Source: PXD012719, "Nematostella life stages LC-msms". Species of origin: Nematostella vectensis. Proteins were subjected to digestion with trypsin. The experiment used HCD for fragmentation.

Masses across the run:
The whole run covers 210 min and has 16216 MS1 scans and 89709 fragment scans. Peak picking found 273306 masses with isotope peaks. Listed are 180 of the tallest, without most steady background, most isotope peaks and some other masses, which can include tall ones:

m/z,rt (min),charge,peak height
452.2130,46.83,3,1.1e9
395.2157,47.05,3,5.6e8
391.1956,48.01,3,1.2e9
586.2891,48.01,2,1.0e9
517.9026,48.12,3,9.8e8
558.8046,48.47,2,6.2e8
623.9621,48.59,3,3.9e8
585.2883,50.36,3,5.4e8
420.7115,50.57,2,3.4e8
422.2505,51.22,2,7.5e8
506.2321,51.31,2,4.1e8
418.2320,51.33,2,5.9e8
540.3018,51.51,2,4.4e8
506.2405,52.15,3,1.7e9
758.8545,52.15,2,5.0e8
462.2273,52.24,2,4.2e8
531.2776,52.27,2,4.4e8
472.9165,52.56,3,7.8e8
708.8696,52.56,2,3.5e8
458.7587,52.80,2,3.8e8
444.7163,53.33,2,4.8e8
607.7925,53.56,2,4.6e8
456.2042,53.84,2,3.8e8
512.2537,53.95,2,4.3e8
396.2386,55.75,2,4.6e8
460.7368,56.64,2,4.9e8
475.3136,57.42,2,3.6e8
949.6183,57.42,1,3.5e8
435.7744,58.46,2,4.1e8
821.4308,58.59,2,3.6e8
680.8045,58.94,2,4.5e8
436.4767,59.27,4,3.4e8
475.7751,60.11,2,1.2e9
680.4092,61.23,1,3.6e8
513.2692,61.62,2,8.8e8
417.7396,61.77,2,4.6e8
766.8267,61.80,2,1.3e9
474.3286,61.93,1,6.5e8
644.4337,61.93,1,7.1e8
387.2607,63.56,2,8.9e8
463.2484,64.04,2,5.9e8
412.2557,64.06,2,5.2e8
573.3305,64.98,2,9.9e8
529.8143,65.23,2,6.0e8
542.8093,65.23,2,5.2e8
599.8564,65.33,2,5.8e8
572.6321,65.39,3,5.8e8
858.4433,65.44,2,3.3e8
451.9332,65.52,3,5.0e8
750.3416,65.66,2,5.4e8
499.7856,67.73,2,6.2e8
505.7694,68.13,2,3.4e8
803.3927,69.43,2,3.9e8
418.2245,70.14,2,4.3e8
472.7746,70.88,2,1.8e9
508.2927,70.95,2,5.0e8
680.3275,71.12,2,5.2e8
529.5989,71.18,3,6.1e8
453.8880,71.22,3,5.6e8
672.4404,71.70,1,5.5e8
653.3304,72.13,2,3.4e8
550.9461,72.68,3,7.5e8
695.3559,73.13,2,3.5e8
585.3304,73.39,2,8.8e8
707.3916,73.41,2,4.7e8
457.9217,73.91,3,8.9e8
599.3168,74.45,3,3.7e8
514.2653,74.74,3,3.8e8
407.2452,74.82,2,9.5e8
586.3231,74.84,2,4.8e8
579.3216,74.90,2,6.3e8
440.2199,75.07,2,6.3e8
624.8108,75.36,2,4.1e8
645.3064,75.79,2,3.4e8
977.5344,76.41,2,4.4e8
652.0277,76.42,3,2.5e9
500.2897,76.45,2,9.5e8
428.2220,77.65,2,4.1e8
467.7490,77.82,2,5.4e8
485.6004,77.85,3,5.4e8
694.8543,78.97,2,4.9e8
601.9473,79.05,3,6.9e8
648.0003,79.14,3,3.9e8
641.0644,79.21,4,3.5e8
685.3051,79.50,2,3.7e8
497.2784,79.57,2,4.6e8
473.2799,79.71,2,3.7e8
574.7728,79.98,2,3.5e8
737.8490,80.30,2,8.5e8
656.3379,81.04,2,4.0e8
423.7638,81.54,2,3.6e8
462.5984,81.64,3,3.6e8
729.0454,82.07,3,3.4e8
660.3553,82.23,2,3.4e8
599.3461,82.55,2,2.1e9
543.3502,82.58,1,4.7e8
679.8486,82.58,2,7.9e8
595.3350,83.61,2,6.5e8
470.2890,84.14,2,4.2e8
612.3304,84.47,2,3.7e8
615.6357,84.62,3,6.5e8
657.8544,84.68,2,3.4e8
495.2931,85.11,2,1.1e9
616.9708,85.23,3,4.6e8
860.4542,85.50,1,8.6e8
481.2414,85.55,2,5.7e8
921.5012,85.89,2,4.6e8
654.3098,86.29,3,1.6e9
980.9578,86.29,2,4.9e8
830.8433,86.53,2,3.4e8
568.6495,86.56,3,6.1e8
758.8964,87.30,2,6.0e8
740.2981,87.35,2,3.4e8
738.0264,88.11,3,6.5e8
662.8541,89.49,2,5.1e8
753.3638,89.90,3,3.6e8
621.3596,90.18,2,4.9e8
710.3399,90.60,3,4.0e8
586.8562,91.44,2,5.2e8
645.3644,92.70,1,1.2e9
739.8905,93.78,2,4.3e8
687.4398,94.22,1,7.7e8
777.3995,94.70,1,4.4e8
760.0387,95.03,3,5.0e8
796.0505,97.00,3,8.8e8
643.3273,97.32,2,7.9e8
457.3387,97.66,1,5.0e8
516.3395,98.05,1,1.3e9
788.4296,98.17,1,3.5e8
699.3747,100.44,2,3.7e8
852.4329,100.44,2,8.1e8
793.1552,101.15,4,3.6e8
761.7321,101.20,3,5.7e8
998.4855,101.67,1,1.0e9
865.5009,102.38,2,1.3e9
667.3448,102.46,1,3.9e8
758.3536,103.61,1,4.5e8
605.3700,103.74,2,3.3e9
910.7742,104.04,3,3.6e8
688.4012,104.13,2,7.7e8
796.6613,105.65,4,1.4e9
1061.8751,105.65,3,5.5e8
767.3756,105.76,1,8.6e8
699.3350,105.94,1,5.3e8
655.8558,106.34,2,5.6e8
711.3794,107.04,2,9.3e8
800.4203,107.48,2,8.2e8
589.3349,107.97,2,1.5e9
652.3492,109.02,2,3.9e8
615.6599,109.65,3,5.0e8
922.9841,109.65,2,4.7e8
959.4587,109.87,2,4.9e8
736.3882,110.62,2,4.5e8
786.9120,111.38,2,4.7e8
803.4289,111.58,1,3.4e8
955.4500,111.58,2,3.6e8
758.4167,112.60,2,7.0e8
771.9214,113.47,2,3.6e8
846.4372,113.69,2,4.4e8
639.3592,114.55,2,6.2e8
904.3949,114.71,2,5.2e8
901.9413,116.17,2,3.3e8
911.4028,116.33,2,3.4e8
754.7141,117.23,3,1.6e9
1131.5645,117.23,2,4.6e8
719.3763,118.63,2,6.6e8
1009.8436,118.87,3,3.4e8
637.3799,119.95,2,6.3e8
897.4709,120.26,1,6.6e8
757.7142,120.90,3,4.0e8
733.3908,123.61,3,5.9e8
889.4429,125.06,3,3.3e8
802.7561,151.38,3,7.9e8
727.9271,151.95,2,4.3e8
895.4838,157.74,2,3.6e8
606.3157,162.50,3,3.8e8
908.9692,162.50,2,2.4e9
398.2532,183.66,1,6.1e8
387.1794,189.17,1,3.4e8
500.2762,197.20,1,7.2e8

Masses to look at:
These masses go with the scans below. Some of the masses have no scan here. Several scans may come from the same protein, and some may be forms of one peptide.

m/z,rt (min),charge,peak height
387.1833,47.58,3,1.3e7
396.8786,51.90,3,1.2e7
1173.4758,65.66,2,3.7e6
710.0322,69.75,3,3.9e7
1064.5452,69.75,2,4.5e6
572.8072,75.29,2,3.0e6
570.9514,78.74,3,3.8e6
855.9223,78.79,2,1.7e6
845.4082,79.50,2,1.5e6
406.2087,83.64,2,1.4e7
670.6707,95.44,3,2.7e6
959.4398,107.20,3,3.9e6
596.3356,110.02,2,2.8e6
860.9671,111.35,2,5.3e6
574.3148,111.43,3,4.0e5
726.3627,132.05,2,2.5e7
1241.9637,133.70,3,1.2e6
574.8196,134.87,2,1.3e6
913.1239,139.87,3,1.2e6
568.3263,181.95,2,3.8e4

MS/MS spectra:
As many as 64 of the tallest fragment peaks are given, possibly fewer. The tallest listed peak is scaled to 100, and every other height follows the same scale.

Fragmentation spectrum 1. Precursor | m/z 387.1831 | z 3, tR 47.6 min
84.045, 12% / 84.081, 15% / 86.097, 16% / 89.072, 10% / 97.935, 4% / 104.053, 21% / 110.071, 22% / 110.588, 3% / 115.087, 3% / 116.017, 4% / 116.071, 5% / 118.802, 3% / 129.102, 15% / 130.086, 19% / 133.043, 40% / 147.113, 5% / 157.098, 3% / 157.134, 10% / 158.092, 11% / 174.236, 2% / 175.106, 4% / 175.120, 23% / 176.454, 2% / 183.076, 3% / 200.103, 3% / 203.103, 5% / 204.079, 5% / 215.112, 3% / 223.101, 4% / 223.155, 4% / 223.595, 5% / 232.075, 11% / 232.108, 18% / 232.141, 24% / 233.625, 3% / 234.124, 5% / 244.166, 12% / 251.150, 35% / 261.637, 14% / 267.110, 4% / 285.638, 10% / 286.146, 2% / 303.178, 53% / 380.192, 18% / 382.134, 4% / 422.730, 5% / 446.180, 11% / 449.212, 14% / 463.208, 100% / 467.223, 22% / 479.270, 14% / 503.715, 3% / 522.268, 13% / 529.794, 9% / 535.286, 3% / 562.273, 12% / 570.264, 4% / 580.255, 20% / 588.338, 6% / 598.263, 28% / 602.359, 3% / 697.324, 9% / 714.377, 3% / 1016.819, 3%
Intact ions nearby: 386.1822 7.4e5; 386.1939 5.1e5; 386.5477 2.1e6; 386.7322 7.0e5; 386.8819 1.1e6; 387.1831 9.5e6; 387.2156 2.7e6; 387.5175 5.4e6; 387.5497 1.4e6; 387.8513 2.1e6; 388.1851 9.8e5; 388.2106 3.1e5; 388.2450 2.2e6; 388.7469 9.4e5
Match: LHESMVC[Carbamidomethyl]AGR
How sure: 99%
Assigned peaks: 84.045 [imm. E-18]; 86.097 [imm. L/I]; 104.053 [imm. M]; 110.071 [imm. H]; 133.043 [imm. C(cam)]; 158.092 [y(1)-17]; 175.120 [y(1)]; 204.079 [int(C[Carbamidomethyl]A-28)]; 215.112 [y(2)-17]; 223.155 [a(2)]; 223.595 [y(4)-17^2]; 232.075 [int(C[Carbamidomethyl]A)]; 232.108 [y(4)^2]; 232.141 [y(2)]; 251.150 [b(2)]; 267.110 [int(HE)]; 286.146 [y(3)-17]; 303.178 [y(3)]; 380.192 [b(3)]; 446.180 [y(4)-17]; 449.212 [b(4)-18]; 463.208 [y(4)]; 467.223 [b(4)]; 562.273 [y(5)]; 580.255 [b(5)-18]; 598.263 [b(5)]

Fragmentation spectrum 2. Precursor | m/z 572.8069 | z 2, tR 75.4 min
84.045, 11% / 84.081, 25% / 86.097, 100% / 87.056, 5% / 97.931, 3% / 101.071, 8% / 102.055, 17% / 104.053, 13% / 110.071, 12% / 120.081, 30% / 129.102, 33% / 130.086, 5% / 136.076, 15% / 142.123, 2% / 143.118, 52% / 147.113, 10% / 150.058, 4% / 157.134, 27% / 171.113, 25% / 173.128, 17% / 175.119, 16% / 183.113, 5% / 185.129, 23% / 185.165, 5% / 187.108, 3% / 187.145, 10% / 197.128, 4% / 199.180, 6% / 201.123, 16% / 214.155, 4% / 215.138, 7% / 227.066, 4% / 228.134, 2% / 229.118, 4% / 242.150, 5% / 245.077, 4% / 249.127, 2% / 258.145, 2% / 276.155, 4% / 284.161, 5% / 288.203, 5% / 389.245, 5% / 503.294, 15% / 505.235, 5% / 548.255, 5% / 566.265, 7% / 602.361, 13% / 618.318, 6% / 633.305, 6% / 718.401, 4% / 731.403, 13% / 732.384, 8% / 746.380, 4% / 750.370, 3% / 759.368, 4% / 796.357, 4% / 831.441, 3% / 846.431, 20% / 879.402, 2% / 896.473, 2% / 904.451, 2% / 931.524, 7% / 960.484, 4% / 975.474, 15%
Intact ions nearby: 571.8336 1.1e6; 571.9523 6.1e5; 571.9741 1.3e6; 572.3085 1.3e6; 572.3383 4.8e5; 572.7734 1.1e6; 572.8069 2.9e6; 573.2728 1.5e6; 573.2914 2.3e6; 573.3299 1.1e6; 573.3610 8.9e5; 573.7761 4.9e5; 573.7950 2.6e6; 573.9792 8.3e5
Match: LAEVVDELEK
How sure: 99%
Assigned peaks: 84.045 [imm. E-18]; 84.081 [imm. K-17]; 86.097 [imm. L/I]; 102.055 [imm. E]; 129.102 [y(1)-18]; 130.086 [y(1)-17]; 147.113 [y(1)]; 157.134 [a(2)]; 185.129 [b(2)]; 258.145 [y(2)-18]; 276.155 [y(2)]; 389.245 [y(3)]; 633.305 [y(5)]; 732.384 [y(6)]; 831.441 [y(7)]; 960.484 [y(8)]

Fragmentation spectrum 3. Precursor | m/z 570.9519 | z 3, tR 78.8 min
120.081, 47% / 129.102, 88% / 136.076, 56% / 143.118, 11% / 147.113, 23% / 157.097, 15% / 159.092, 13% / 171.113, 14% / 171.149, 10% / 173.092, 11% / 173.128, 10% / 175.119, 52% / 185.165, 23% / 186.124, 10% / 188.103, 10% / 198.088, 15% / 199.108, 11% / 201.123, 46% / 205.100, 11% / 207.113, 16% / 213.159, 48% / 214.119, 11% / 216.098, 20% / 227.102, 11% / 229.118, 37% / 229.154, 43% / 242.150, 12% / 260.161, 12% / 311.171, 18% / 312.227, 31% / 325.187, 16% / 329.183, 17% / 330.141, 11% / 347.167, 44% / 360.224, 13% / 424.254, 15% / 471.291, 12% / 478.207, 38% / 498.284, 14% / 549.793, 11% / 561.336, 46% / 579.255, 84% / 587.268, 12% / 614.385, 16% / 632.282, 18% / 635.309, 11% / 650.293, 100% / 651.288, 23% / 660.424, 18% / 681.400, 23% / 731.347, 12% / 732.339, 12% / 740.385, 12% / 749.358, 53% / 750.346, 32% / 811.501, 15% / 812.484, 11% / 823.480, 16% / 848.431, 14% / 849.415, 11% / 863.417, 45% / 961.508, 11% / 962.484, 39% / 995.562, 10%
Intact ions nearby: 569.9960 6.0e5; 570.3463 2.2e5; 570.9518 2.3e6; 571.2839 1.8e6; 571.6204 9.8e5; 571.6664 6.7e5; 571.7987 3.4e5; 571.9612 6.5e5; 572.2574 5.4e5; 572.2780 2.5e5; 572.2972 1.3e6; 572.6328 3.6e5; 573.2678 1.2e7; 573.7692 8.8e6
Match: VEDDKYLVVATMGDR
How sure: 99%
Assigned peaks: 136.076 [imm. Y]; 143.118 [int(VA-28)]; 171.113 [int(VA)]; 173.092 [int(AT)]; 175.119 [y(1)]; 185.165 [int(LV-28)]; 201.123 [a(2)]; 213.159 [int(LV)]; 229.118 [b(2)]; 312.227 [int(LVV)]; 330.141 [y(3)-17]; 347.167 [y(3)]; 478.207 [y(4)]; 579.255 [y(5)]; 587.268 [b(5)]; 632.282 [y(6)-18]; 650.293 [y(6)]; 731.347 [y(7)-18]; 732.339 [y(7)-17]; 749.358 [y(7)]; 848.431 [y(8)]; 863.417 [b(7)]; 961.508 [y(9)]; 962.484 [b(8)]

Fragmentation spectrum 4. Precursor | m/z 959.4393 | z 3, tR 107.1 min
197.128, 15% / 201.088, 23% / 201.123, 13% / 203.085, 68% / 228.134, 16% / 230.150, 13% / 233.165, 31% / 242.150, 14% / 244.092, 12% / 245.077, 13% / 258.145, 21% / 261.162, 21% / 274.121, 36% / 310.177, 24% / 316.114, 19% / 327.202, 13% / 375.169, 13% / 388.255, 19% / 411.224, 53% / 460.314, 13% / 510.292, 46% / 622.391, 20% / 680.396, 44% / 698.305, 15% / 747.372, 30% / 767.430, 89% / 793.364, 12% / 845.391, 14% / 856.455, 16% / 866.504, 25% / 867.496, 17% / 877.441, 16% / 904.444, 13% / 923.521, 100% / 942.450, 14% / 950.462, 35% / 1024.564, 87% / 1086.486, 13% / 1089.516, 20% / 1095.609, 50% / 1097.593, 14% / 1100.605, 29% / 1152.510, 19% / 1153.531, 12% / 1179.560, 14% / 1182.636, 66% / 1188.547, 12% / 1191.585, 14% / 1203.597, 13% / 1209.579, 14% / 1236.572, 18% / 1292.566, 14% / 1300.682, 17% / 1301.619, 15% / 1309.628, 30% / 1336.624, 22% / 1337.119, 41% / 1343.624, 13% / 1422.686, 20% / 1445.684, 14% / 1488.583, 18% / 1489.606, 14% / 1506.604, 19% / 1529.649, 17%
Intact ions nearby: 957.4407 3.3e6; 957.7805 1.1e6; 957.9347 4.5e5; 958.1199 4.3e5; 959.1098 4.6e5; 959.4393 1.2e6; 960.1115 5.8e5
Match: AMAEDEC[Carbamidomethyl]LFHSAGSWSATGVSGIVTYK with an M+2 precursor
How sure: 99%
Assigned peaks: 201.088 [int(AE)]; 201.123 [int(VT)]; 203.085 [b(2)]; 233.165 [int(LF-28)]; 245.077 [int(ED)]; 258.145 [int(TGV)]; 261.162 [int(LF)]; 274.121 [b(3)]; 310.177 [y(2)]; 316.114 [int(AED)]; 411.224 [y(3)]; 510.292 [y(4)]; 680.396 [y(6)]; 767.430 [y(7)]; 866.504 [y(8)]; 904.444 [y(18)^2]; 923.521 [y(9)]; 1024.564 [y(10)]; 1095.609 [y(11)]; 1182.636 [y(12)]; 1236.572 [y(23)^2]; 1292.566 [y(24)-17^2]; 1336.624 [y(25)^2]; 1337.119 [y(25)^2+i]; 1488.583 [b(14)-18]; 1506.604 [b(14)]

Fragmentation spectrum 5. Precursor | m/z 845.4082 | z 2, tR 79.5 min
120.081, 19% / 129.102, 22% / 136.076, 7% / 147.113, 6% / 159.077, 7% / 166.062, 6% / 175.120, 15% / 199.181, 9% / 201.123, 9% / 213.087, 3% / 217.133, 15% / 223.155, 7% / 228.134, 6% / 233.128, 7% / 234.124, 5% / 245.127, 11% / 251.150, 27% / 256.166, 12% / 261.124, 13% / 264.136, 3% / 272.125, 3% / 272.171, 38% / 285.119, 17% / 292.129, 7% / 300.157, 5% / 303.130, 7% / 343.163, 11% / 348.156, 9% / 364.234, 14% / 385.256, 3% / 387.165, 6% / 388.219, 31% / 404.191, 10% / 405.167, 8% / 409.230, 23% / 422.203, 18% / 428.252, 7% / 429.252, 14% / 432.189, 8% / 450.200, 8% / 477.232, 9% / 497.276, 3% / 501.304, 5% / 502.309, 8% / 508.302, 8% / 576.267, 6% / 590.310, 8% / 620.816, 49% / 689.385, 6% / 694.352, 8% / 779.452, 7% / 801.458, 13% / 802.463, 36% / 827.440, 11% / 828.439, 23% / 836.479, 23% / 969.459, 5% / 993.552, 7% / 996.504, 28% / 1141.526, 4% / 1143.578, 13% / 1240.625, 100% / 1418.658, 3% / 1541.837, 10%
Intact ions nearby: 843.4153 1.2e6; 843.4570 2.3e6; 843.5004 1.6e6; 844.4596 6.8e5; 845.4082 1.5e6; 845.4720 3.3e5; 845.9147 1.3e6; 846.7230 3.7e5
Match: SASGFPFC[Carbamidomethyl]GGTLVHPR
How sure: 99%
Assigned peaks: 120.081 [imm. F]; 159.077 [b(2)]; 175.120 [y(1)]; 217.133 [int(FP-28)]; 245.127 [int(FP)]; 272.171 [y(2)]; 285.119 [b(4)-18]; 292.129 [int(SGF)]; 303.130 [b(4)]; 409.230 [y(3)]; 422.203 [a(5)]; 432.189 [b(5)-18]; 450.200 [b(5)]; 508.302 [y(4)]; 620.816 [y(11)^2]; 694.352 [y(12)^2]; 779.452 [y(7)]; 836.479 [y(8)]; 996.504 [y(9)]; 1143.578 [y(10)]; 1240.625 [y(11)]; 1418.658 [b(14)]

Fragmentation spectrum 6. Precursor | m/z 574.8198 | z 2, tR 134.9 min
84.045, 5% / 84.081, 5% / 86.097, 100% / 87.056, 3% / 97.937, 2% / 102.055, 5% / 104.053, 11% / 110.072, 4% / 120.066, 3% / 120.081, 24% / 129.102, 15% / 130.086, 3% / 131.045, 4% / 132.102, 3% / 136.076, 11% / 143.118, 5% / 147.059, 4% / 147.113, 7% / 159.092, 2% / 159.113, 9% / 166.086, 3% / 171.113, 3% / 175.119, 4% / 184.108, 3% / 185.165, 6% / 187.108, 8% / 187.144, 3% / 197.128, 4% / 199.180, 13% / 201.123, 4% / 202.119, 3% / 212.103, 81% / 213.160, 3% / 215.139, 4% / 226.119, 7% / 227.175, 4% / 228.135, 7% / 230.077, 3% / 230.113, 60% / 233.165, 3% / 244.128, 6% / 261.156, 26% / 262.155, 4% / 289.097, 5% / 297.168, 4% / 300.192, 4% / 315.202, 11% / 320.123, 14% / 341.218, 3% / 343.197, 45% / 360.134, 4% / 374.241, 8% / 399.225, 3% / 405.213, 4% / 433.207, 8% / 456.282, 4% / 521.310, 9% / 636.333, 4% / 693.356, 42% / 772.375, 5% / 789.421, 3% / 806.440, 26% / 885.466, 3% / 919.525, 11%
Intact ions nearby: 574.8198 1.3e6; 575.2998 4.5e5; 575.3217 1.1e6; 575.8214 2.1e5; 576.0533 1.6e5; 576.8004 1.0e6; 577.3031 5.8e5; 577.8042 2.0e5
Match: unknown

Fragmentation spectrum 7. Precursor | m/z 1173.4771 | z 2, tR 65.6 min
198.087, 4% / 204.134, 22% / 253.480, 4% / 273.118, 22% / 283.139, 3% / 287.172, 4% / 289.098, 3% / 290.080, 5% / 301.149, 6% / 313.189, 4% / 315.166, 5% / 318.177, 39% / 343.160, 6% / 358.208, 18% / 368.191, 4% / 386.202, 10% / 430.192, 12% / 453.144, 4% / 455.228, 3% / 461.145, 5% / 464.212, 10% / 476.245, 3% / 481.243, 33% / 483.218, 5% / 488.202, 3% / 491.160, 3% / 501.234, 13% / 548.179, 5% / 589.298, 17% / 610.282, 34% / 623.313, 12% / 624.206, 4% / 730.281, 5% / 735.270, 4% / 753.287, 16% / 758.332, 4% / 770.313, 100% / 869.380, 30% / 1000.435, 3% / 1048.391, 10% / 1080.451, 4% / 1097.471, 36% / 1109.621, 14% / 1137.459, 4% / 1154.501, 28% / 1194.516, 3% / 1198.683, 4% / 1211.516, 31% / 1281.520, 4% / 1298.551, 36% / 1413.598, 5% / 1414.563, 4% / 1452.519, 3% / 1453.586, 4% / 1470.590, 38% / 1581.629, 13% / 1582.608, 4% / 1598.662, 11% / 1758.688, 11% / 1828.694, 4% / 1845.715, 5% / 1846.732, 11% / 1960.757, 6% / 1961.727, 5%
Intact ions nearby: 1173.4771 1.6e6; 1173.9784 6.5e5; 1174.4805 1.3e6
Match: ASGGIDSC[Carbamidomethyl]QGDSGGPMVC[Carbamidomethyl]EYNGK
How sure: 99%
Assigned peaks: 198.087 [b(3)-18]; 204.134 [y(2)]; 273.118 [b(4)]; 289.098 [int(C[Carbamidomethyl]Q)]; 290.080 [int(C[Carbamidomethyl]E)]; 301.149 [y(3)-17]; 315.166 [int(SGGI)]; 318.177 [y(3)]; 343.160 [int(GGID)]; 358.208 [a(5)]; 368.191 [b(5)-18]; 386.202 [b(5)]; 453.144 [int(C[Carbamidomethyl]EY)]; 461.145 [int(C[Carbamidomethyl]QGD)]; 464.212 [y(4)-17]; 481.243 [y(4)]; 483.218 [b(6)-18]; 488.202 [int(PMVC[Carbamidomethyl])]; 501.234 [b(6)]; 610.282 [y(5)]; 730.281 [b(8)-18]; 753.287 [y(6)-17]; 770.313 [y(6)]; 869.380 [y(7)]; 1000.435 [y(8)]; 1048.391 [b(11)]; 1080.451 [y(9)-17]; 1097.471 [y(9)]; 1137.459 [y(10)-17]; 1154.501 [y(10)]; 1211.516 [y(11)]; 1281.520 [y(12)-17]; 1298.551 [y(12)]; 1413.598 [y(13)]; 1453.586 [y(14)-17]; 1470.590 [y(14)]; 1581.629 [y(15)-17]; 1598.662 [y(15)]; 1758.688 [y(16)]; 1828.694 [y(17)-17]; 1845.715 [y(17)]; 1846.732 [y(17)+i]; 1960.757 [y(18)]

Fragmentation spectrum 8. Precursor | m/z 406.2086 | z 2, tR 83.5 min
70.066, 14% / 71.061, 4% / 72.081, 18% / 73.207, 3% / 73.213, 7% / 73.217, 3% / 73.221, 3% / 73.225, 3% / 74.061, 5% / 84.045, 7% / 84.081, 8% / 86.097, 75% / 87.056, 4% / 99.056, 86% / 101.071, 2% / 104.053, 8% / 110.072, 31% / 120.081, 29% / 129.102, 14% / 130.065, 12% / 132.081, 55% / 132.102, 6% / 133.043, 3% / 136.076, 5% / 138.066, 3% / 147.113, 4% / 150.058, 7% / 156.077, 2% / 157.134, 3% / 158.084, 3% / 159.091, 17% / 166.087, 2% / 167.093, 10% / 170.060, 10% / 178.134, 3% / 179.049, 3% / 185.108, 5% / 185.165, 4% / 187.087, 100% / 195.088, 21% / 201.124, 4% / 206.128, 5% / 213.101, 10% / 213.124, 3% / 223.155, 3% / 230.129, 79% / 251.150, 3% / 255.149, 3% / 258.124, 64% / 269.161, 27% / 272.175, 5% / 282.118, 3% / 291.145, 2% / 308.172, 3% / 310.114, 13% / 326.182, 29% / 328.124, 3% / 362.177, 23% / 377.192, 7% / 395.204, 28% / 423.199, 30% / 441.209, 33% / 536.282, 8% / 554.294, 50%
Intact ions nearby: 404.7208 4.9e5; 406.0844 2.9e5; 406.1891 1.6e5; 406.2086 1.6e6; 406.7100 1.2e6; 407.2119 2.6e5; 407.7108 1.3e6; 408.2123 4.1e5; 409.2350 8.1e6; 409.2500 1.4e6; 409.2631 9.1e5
Match: AWLDGHI
How sure: 98%
Assigned peaks: 86.097 [imm. L/I]; 110.072 [imm. H]; 132.102 [y(1)]; 159.091 [imm. W]; 167.093 [int(GH-28)]; 195.088 [int(GH)]; 230.129 [a(2)]; 251.150 [y(2)-18]; 258.124 [b(2)]; 269.161 [y(2)]; 308.172 [y(3)-18]; 310.114 [int(DGH)]; 326.182 [y(3)]; 423.199 [y(4)-18]; 441.209 [y(4)]; 536.282 [y(5)-18]; 554.294 [y(5)]

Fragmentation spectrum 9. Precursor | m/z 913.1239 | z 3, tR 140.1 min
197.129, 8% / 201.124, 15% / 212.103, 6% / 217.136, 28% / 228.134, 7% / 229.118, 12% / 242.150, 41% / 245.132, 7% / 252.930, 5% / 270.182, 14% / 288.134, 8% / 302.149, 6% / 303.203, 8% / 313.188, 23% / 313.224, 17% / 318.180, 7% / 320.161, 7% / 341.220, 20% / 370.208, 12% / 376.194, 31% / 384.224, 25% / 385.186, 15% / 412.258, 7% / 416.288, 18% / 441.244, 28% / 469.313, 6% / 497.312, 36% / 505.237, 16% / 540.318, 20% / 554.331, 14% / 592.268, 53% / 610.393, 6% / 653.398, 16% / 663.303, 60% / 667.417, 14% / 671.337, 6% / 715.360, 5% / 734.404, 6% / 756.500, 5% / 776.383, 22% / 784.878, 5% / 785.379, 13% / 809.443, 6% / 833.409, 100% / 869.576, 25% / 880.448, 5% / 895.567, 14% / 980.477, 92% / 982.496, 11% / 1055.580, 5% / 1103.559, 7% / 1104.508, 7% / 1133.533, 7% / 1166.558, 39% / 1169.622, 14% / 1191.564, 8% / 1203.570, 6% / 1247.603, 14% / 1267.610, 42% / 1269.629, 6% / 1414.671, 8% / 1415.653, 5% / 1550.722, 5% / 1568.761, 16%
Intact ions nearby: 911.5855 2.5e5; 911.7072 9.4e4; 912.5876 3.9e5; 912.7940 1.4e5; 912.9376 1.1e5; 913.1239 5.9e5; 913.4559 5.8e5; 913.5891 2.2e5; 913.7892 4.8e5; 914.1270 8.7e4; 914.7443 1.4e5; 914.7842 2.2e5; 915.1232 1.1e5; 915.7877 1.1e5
Match: VAAVAGAISSLDNPGFTWFGLASEGGSR
How sure: 99%
Assigned peaks: 201.124 [int(IS)]; 212.103 [int(NP)]; 228.134 [int(VAG)]; 229.118 [int(LD)]; 242.150 [b(3)]; 288.134 [int(TW)]; 302.149 [y(3)-17]; 313.188 [int(AAVA)]; 313.224 [a(4)]; 318.180 [int(FGL)]; 341.220 [b(4)]; 376.194 [y(4)]; 412.258 [b(5)]; 505.237 [y(5)]; 540.318 [b(7)]; 592.268 [y(6)]; 653.398 [b(8)]; 663.303 [y(7)]; 776.383 [y(8)]; 784.878 [y(15)^2]; 809.443 [b(10)-18]; 833.409 [y(9)]; 980.477 [y(10)]; 1055.580 [b(12)]; 1166.558 [y(11)]; 1169.622 [b(13)]; 1267.610 [y(12)]; 1414.671 [y(13)]; 1550.722 [y(15)-18]; 1568.761 [y(15)]

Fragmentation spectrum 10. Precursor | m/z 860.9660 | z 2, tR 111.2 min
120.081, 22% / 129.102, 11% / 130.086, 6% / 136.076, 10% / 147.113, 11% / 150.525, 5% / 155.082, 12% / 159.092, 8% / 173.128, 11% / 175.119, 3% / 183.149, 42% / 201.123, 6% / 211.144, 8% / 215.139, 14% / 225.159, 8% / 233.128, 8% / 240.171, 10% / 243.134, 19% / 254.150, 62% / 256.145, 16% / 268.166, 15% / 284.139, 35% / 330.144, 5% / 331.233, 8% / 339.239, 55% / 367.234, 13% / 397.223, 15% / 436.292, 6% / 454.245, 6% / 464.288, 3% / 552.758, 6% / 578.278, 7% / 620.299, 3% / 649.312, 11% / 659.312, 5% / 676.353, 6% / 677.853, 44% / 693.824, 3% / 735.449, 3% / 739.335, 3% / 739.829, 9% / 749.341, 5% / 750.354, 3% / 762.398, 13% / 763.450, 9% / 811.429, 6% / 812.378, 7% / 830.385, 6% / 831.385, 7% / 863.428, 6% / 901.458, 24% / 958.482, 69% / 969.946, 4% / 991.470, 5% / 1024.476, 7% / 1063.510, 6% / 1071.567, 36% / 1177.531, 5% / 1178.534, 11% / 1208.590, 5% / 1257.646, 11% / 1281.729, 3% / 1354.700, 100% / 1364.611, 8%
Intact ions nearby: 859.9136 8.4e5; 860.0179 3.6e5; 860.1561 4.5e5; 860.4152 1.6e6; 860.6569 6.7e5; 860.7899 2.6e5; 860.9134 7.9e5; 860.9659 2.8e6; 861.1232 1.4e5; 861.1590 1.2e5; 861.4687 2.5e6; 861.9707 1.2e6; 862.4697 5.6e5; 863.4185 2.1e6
Match: VGPLPWLGPQTEDAIK
How sure: 99%
Assigned peaks: 129.102 [a(2)]; 130.086 [y(1)-17]; 147.113 [y(1)]; 155.082 [int(GP)]; 159.092 [imm. W]; 183.149 [int(PL-28)]; 211.144 [int(PL)]; 254.150 [b(3)]; 256.145 [int(PW-28)]; 268.166 [int(GPL)]; 284.139 [int(PW)]; 331.233 [y(3)]; 339.239 [a(4)]; 367.234 [b(4)]; 397.223 [int(LPW)]; 436.292 [a(5)]; 454.245 [int(PWLG)]; 464.288 [b(5)]; 676.353 [y(6)]; 677.853 [y(12)^2]; 763.450 [b(7)]; 811.429 [y(15)^2]; 901.458 [y(8)]; 958.482 [y(9)]; 1071.567 [y(10)]; 1257.646 [y(11)]; 1354.700 [y(12)]

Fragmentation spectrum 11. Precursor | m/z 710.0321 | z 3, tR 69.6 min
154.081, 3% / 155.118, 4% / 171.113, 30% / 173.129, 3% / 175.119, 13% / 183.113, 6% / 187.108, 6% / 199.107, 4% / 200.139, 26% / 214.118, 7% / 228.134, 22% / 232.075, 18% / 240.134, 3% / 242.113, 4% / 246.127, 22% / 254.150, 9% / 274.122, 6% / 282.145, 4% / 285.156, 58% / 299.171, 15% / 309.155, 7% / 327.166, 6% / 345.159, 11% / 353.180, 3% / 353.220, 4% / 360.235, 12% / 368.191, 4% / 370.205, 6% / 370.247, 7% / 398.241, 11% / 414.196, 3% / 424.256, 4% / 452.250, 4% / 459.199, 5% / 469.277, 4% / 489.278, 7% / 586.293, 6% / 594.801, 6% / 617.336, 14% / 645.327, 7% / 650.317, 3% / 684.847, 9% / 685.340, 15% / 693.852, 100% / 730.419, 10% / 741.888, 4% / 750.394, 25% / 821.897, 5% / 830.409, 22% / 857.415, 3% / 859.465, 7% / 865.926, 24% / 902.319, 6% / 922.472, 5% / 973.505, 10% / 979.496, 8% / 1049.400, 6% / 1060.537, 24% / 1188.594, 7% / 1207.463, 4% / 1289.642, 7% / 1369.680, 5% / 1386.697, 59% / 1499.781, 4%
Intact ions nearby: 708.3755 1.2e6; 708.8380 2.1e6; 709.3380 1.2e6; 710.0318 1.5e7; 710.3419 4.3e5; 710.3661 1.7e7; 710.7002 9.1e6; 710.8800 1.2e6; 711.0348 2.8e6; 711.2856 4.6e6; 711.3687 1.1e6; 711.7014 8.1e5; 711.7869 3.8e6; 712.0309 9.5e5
Match: AVNLAC[Carbamidomethyl]LPTQSNEIQEGKR
How sure: 99%
Assigned peaks: 171.113 [b(2)]; 175.119 [y(1)]; 199.107 [int(PT)]; 200.139 [int(NL-28)]; 214.118 [int(VN)]; 228.134 [int(NL)]; 232.075 [int(AC[Carbamidomethyl])]; 246.127 [int(C[Carbamidomethyl]L-28)]; 274.122 [int(C[Carbamidomethyl]L)]; 285.156 [b(3)]; 299.171 [int(NLA)]; 309.155 [int(PTQ-18)]; 327.166 [int(PTQ)]; 345.159 [int(LAC[Carbamidomethyl])]; 360.235 [y(3)]; 370.247 [a(4)]; 398.241 [b(4)]; 414.196 [int(PTQS)]; 452.250 [b(5)-17]; 459.199 [int(NLAC[Carbamidomethyl])]; 469.277 [b(5)]; 489.278 [y(4)]; 586.293 [y(10)-17^2]; 594.801 [y(10)^2]; 617.336 [y(5)]; 645.327 [y(11)^2]; 684.847 [y(12)-18^2]; 685.340 [y(12)-17^2]; 693.852 [y(12)^2]; 730.419 [y(6)]; 741.888 [y(13)-17^2]; 750.394 [y(13)^2]; 821.897 [y(14)-17^2]; 830.409 [y(14)^2]; 857.415 [y(15)-17^2]; 859.465 [y(7)]; 865.926 [y(15)^2]; 922.472 [y(16)^2]; 973.505 [y(8)]; 979.496 [y(17)^2]; 1060.537 [y(9)]; 1188.594 [y(10)]; 1289.642 [y(11)]; 1369.680 [y(12)-17]; 1386.697 [y(12)]; 1499.781 [y(13)]

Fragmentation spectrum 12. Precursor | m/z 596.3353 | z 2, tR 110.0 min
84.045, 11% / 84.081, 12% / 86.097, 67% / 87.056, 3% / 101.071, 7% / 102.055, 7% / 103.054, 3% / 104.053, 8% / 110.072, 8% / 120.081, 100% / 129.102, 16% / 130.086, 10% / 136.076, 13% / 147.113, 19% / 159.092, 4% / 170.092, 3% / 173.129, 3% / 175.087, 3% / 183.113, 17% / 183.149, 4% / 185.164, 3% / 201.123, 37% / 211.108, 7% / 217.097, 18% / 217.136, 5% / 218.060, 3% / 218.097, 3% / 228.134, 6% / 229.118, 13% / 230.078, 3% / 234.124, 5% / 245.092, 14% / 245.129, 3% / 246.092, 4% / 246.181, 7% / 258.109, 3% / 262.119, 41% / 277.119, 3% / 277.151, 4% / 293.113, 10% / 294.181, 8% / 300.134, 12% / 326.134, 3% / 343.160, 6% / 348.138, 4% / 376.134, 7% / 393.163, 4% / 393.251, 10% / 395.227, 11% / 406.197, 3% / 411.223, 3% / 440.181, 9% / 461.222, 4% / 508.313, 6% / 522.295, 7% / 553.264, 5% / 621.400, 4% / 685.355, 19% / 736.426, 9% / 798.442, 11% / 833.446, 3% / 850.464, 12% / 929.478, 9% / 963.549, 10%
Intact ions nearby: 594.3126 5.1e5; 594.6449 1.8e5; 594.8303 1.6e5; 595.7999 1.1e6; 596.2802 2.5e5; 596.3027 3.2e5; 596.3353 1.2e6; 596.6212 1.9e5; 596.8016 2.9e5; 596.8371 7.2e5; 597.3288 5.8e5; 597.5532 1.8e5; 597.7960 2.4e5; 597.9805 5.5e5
Match: EVLNDLLTFK
How sure: 99%
Assigned peaks: 84.045 [imm. E-18]; 84.081 [imm. K-17]; 86.097 [imm. L/I]; 87.056 [imm. N]; 102.055 [a(1)]; 120.081 [imm. F]; 129.102 [y(1)-18]; 130.086 [y(1)-17]; 147.113 [y(1)]; 201.123 [a(2)]; 211.108 [b(2)-18]; 228.134 [int(LN)]; 229.118 [b(2)]; 230.078 [int(ND)]; 277.151 [y(2)-17]; 294.181 [y(2)]; 343.160 [int(LND)]; 395.227 [y(3)]; 508.313 [y(4)]; 553.264 [b(5)-18]; 621.400 [y(5)]; 736.426 [y(6)]; 833.446 [y(7)-17]; 850.464 [y(7)]; 963.549 [y(8)]

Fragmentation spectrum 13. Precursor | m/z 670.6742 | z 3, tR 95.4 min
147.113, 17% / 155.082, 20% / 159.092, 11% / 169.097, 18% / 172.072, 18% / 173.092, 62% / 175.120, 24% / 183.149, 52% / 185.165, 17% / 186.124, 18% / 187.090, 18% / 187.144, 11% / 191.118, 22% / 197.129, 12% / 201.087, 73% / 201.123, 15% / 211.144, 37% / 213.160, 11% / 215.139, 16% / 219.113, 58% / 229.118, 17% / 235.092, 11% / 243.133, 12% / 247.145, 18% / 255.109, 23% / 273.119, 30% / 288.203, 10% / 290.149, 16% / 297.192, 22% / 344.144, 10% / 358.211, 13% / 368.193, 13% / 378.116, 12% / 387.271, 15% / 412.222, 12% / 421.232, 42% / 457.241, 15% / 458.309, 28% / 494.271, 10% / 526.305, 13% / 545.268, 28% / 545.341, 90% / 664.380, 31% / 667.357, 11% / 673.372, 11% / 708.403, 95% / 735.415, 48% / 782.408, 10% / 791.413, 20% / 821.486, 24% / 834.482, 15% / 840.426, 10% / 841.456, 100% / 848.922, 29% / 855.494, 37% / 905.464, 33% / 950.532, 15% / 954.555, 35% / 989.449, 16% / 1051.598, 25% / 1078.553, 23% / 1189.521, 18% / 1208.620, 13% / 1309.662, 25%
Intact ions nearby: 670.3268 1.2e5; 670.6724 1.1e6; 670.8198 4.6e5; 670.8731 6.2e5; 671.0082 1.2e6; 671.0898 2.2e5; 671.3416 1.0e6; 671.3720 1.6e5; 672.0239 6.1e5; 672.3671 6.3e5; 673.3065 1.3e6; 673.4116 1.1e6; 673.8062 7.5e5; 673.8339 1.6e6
Match: AEIDSGKTEEELYSAVLR
How sure: 99%
Assigned peaks: 173.092 [a(2)]; 175.120 [y(1)]; 201.087 [b(2)]; 288.203 [y(2)]; 387.271 [y(3)]; 458.309 [y(4)]; 545.341 [y(5)]; 708.403 [y(6)]; 782.408 [y(14)-18^2]; 791.413 [y(14)^2]; 821.486 [y(7)]; 848.922 [y(15)^2]; 905.464 [y(16)^2]; 950.532 [y(8)]; 1189.521 [b(11)]; 1208.620 [y(10)]; 1309.662 [y(11)]

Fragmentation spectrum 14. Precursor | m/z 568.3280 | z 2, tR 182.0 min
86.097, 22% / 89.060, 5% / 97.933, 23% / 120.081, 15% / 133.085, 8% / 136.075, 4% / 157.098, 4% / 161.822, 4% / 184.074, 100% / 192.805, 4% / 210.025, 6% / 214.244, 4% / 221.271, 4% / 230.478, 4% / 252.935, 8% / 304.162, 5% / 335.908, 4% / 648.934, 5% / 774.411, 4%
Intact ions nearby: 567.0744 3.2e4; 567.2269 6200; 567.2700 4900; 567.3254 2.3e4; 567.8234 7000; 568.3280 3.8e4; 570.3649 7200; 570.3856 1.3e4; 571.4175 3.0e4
Match: no confident match

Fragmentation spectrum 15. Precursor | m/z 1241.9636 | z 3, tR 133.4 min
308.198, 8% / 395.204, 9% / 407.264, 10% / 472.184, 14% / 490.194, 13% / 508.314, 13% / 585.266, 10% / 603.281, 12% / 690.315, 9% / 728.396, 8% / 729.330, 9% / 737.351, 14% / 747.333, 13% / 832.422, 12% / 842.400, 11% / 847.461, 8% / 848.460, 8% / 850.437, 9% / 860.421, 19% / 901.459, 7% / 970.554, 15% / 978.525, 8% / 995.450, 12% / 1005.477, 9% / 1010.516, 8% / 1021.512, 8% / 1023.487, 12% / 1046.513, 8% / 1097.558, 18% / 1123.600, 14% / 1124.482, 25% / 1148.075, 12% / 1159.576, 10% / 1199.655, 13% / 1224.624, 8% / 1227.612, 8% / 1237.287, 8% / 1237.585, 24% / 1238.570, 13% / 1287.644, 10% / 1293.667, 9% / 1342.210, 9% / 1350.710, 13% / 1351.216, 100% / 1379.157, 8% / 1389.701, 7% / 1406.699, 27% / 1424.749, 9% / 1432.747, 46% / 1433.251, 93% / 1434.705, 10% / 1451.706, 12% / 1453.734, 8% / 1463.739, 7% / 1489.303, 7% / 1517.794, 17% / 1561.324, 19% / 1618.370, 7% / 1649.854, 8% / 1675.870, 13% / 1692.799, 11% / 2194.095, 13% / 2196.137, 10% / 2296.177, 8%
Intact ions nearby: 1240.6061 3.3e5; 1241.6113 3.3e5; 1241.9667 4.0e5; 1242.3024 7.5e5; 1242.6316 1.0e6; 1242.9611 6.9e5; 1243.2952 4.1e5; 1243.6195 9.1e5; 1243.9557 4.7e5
Match: unidentified

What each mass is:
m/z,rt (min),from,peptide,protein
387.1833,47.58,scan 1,LHESMVC[Carbamidomethyl]AGR,Peptidase S1 domain-containing protein (A7SWQ5)
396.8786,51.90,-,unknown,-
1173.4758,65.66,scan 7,ASGGIDSC[Carbamidomethyl]QGDSGGPMVC[Carbamidomethyl]EYNGK,Peptidase S1 domain-containing protein (A7SWQ5)
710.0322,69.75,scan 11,AVNLAC[Carbamidomethyl]LPTQSNEIQEGKR,Peptidase S1 domain-containing protein (A7SWQ5)
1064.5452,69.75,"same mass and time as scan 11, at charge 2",AVNLAC[Carbamidomethyl]LPTQSNEIQEGKR,Peptidase S1 domain-containing protein (A7SWQ5)
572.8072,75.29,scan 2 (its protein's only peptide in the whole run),LAEVVDELEK,Ethylmalonyl-CoA decarboxylase (A7SJU2) (rests on one peptide)
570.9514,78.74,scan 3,VEDDKYLVVATMGDR,Uncharacterized protein (A7S387)
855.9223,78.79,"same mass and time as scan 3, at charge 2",VEDDKYLVVATMGDR,Uncharacterized protein (A7S387)
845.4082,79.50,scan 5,SASGFPFC[Carbamidomethyl]GGTLVHPR,Peptidase S1 domain-containing protein (A7SWQ5)
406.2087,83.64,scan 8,AWLDGHI,Peptidase S1 domain-containing protein (A7SWQ5)
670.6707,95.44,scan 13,AEIDSGKTEEELYSAVLR,LsmAD domain-containing protein (A7SAG3)
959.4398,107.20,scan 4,AMAEDEC[Carbamidomethyl]LFHSAGSWSATGVSGIVTYK with an M+2 precursor,Uncharacterized protein (A7S387)
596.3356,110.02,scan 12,EVLNDLLTFK,LsmAD domain-containing protein (A7SAG3)
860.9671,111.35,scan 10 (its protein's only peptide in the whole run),VGPLPWLGPQTEDAIK,Ferrochelatase (A7S629) (rests on one peptide)
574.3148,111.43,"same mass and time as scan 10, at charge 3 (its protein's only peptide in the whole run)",VGPLPWLGPQTEDAIK,Ferrochelatase (A7S629) (rests on one peptide)
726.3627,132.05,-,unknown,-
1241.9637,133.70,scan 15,unknown,-
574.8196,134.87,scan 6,unknown,-
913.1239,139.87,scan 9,VAAVAGAISSLDNPGFTWFGLASEGGSR,Uncharacterized protein (A7S387)
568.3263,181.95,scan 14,unknown,-

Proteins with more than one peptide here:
- Scans 1, 5, 7, 8 and 11: 5 peptides of Peptidase S1 domain-containing protein (NEMVEDRAFT_v1g218669, A7SWQ5). These scans cover residues 26-41, 113-131, 170-202 and 232-238 of its 239 residues.
- Scans 3, 4 and 9: 3 peptides of Uncharacterized protein (NEMVEDRAFT_v1g242539, A7S387). These scans cover residues 18-45, 81-107 and 201-215 of its 228 residues.
- Scans 12 and 13: 2 peptides of LsmAD domain-containing protein (NEMVEDRAFT_v1g243962, A7SAG3). These scans cover residues 278-295 and 452-461 of its 843 residues.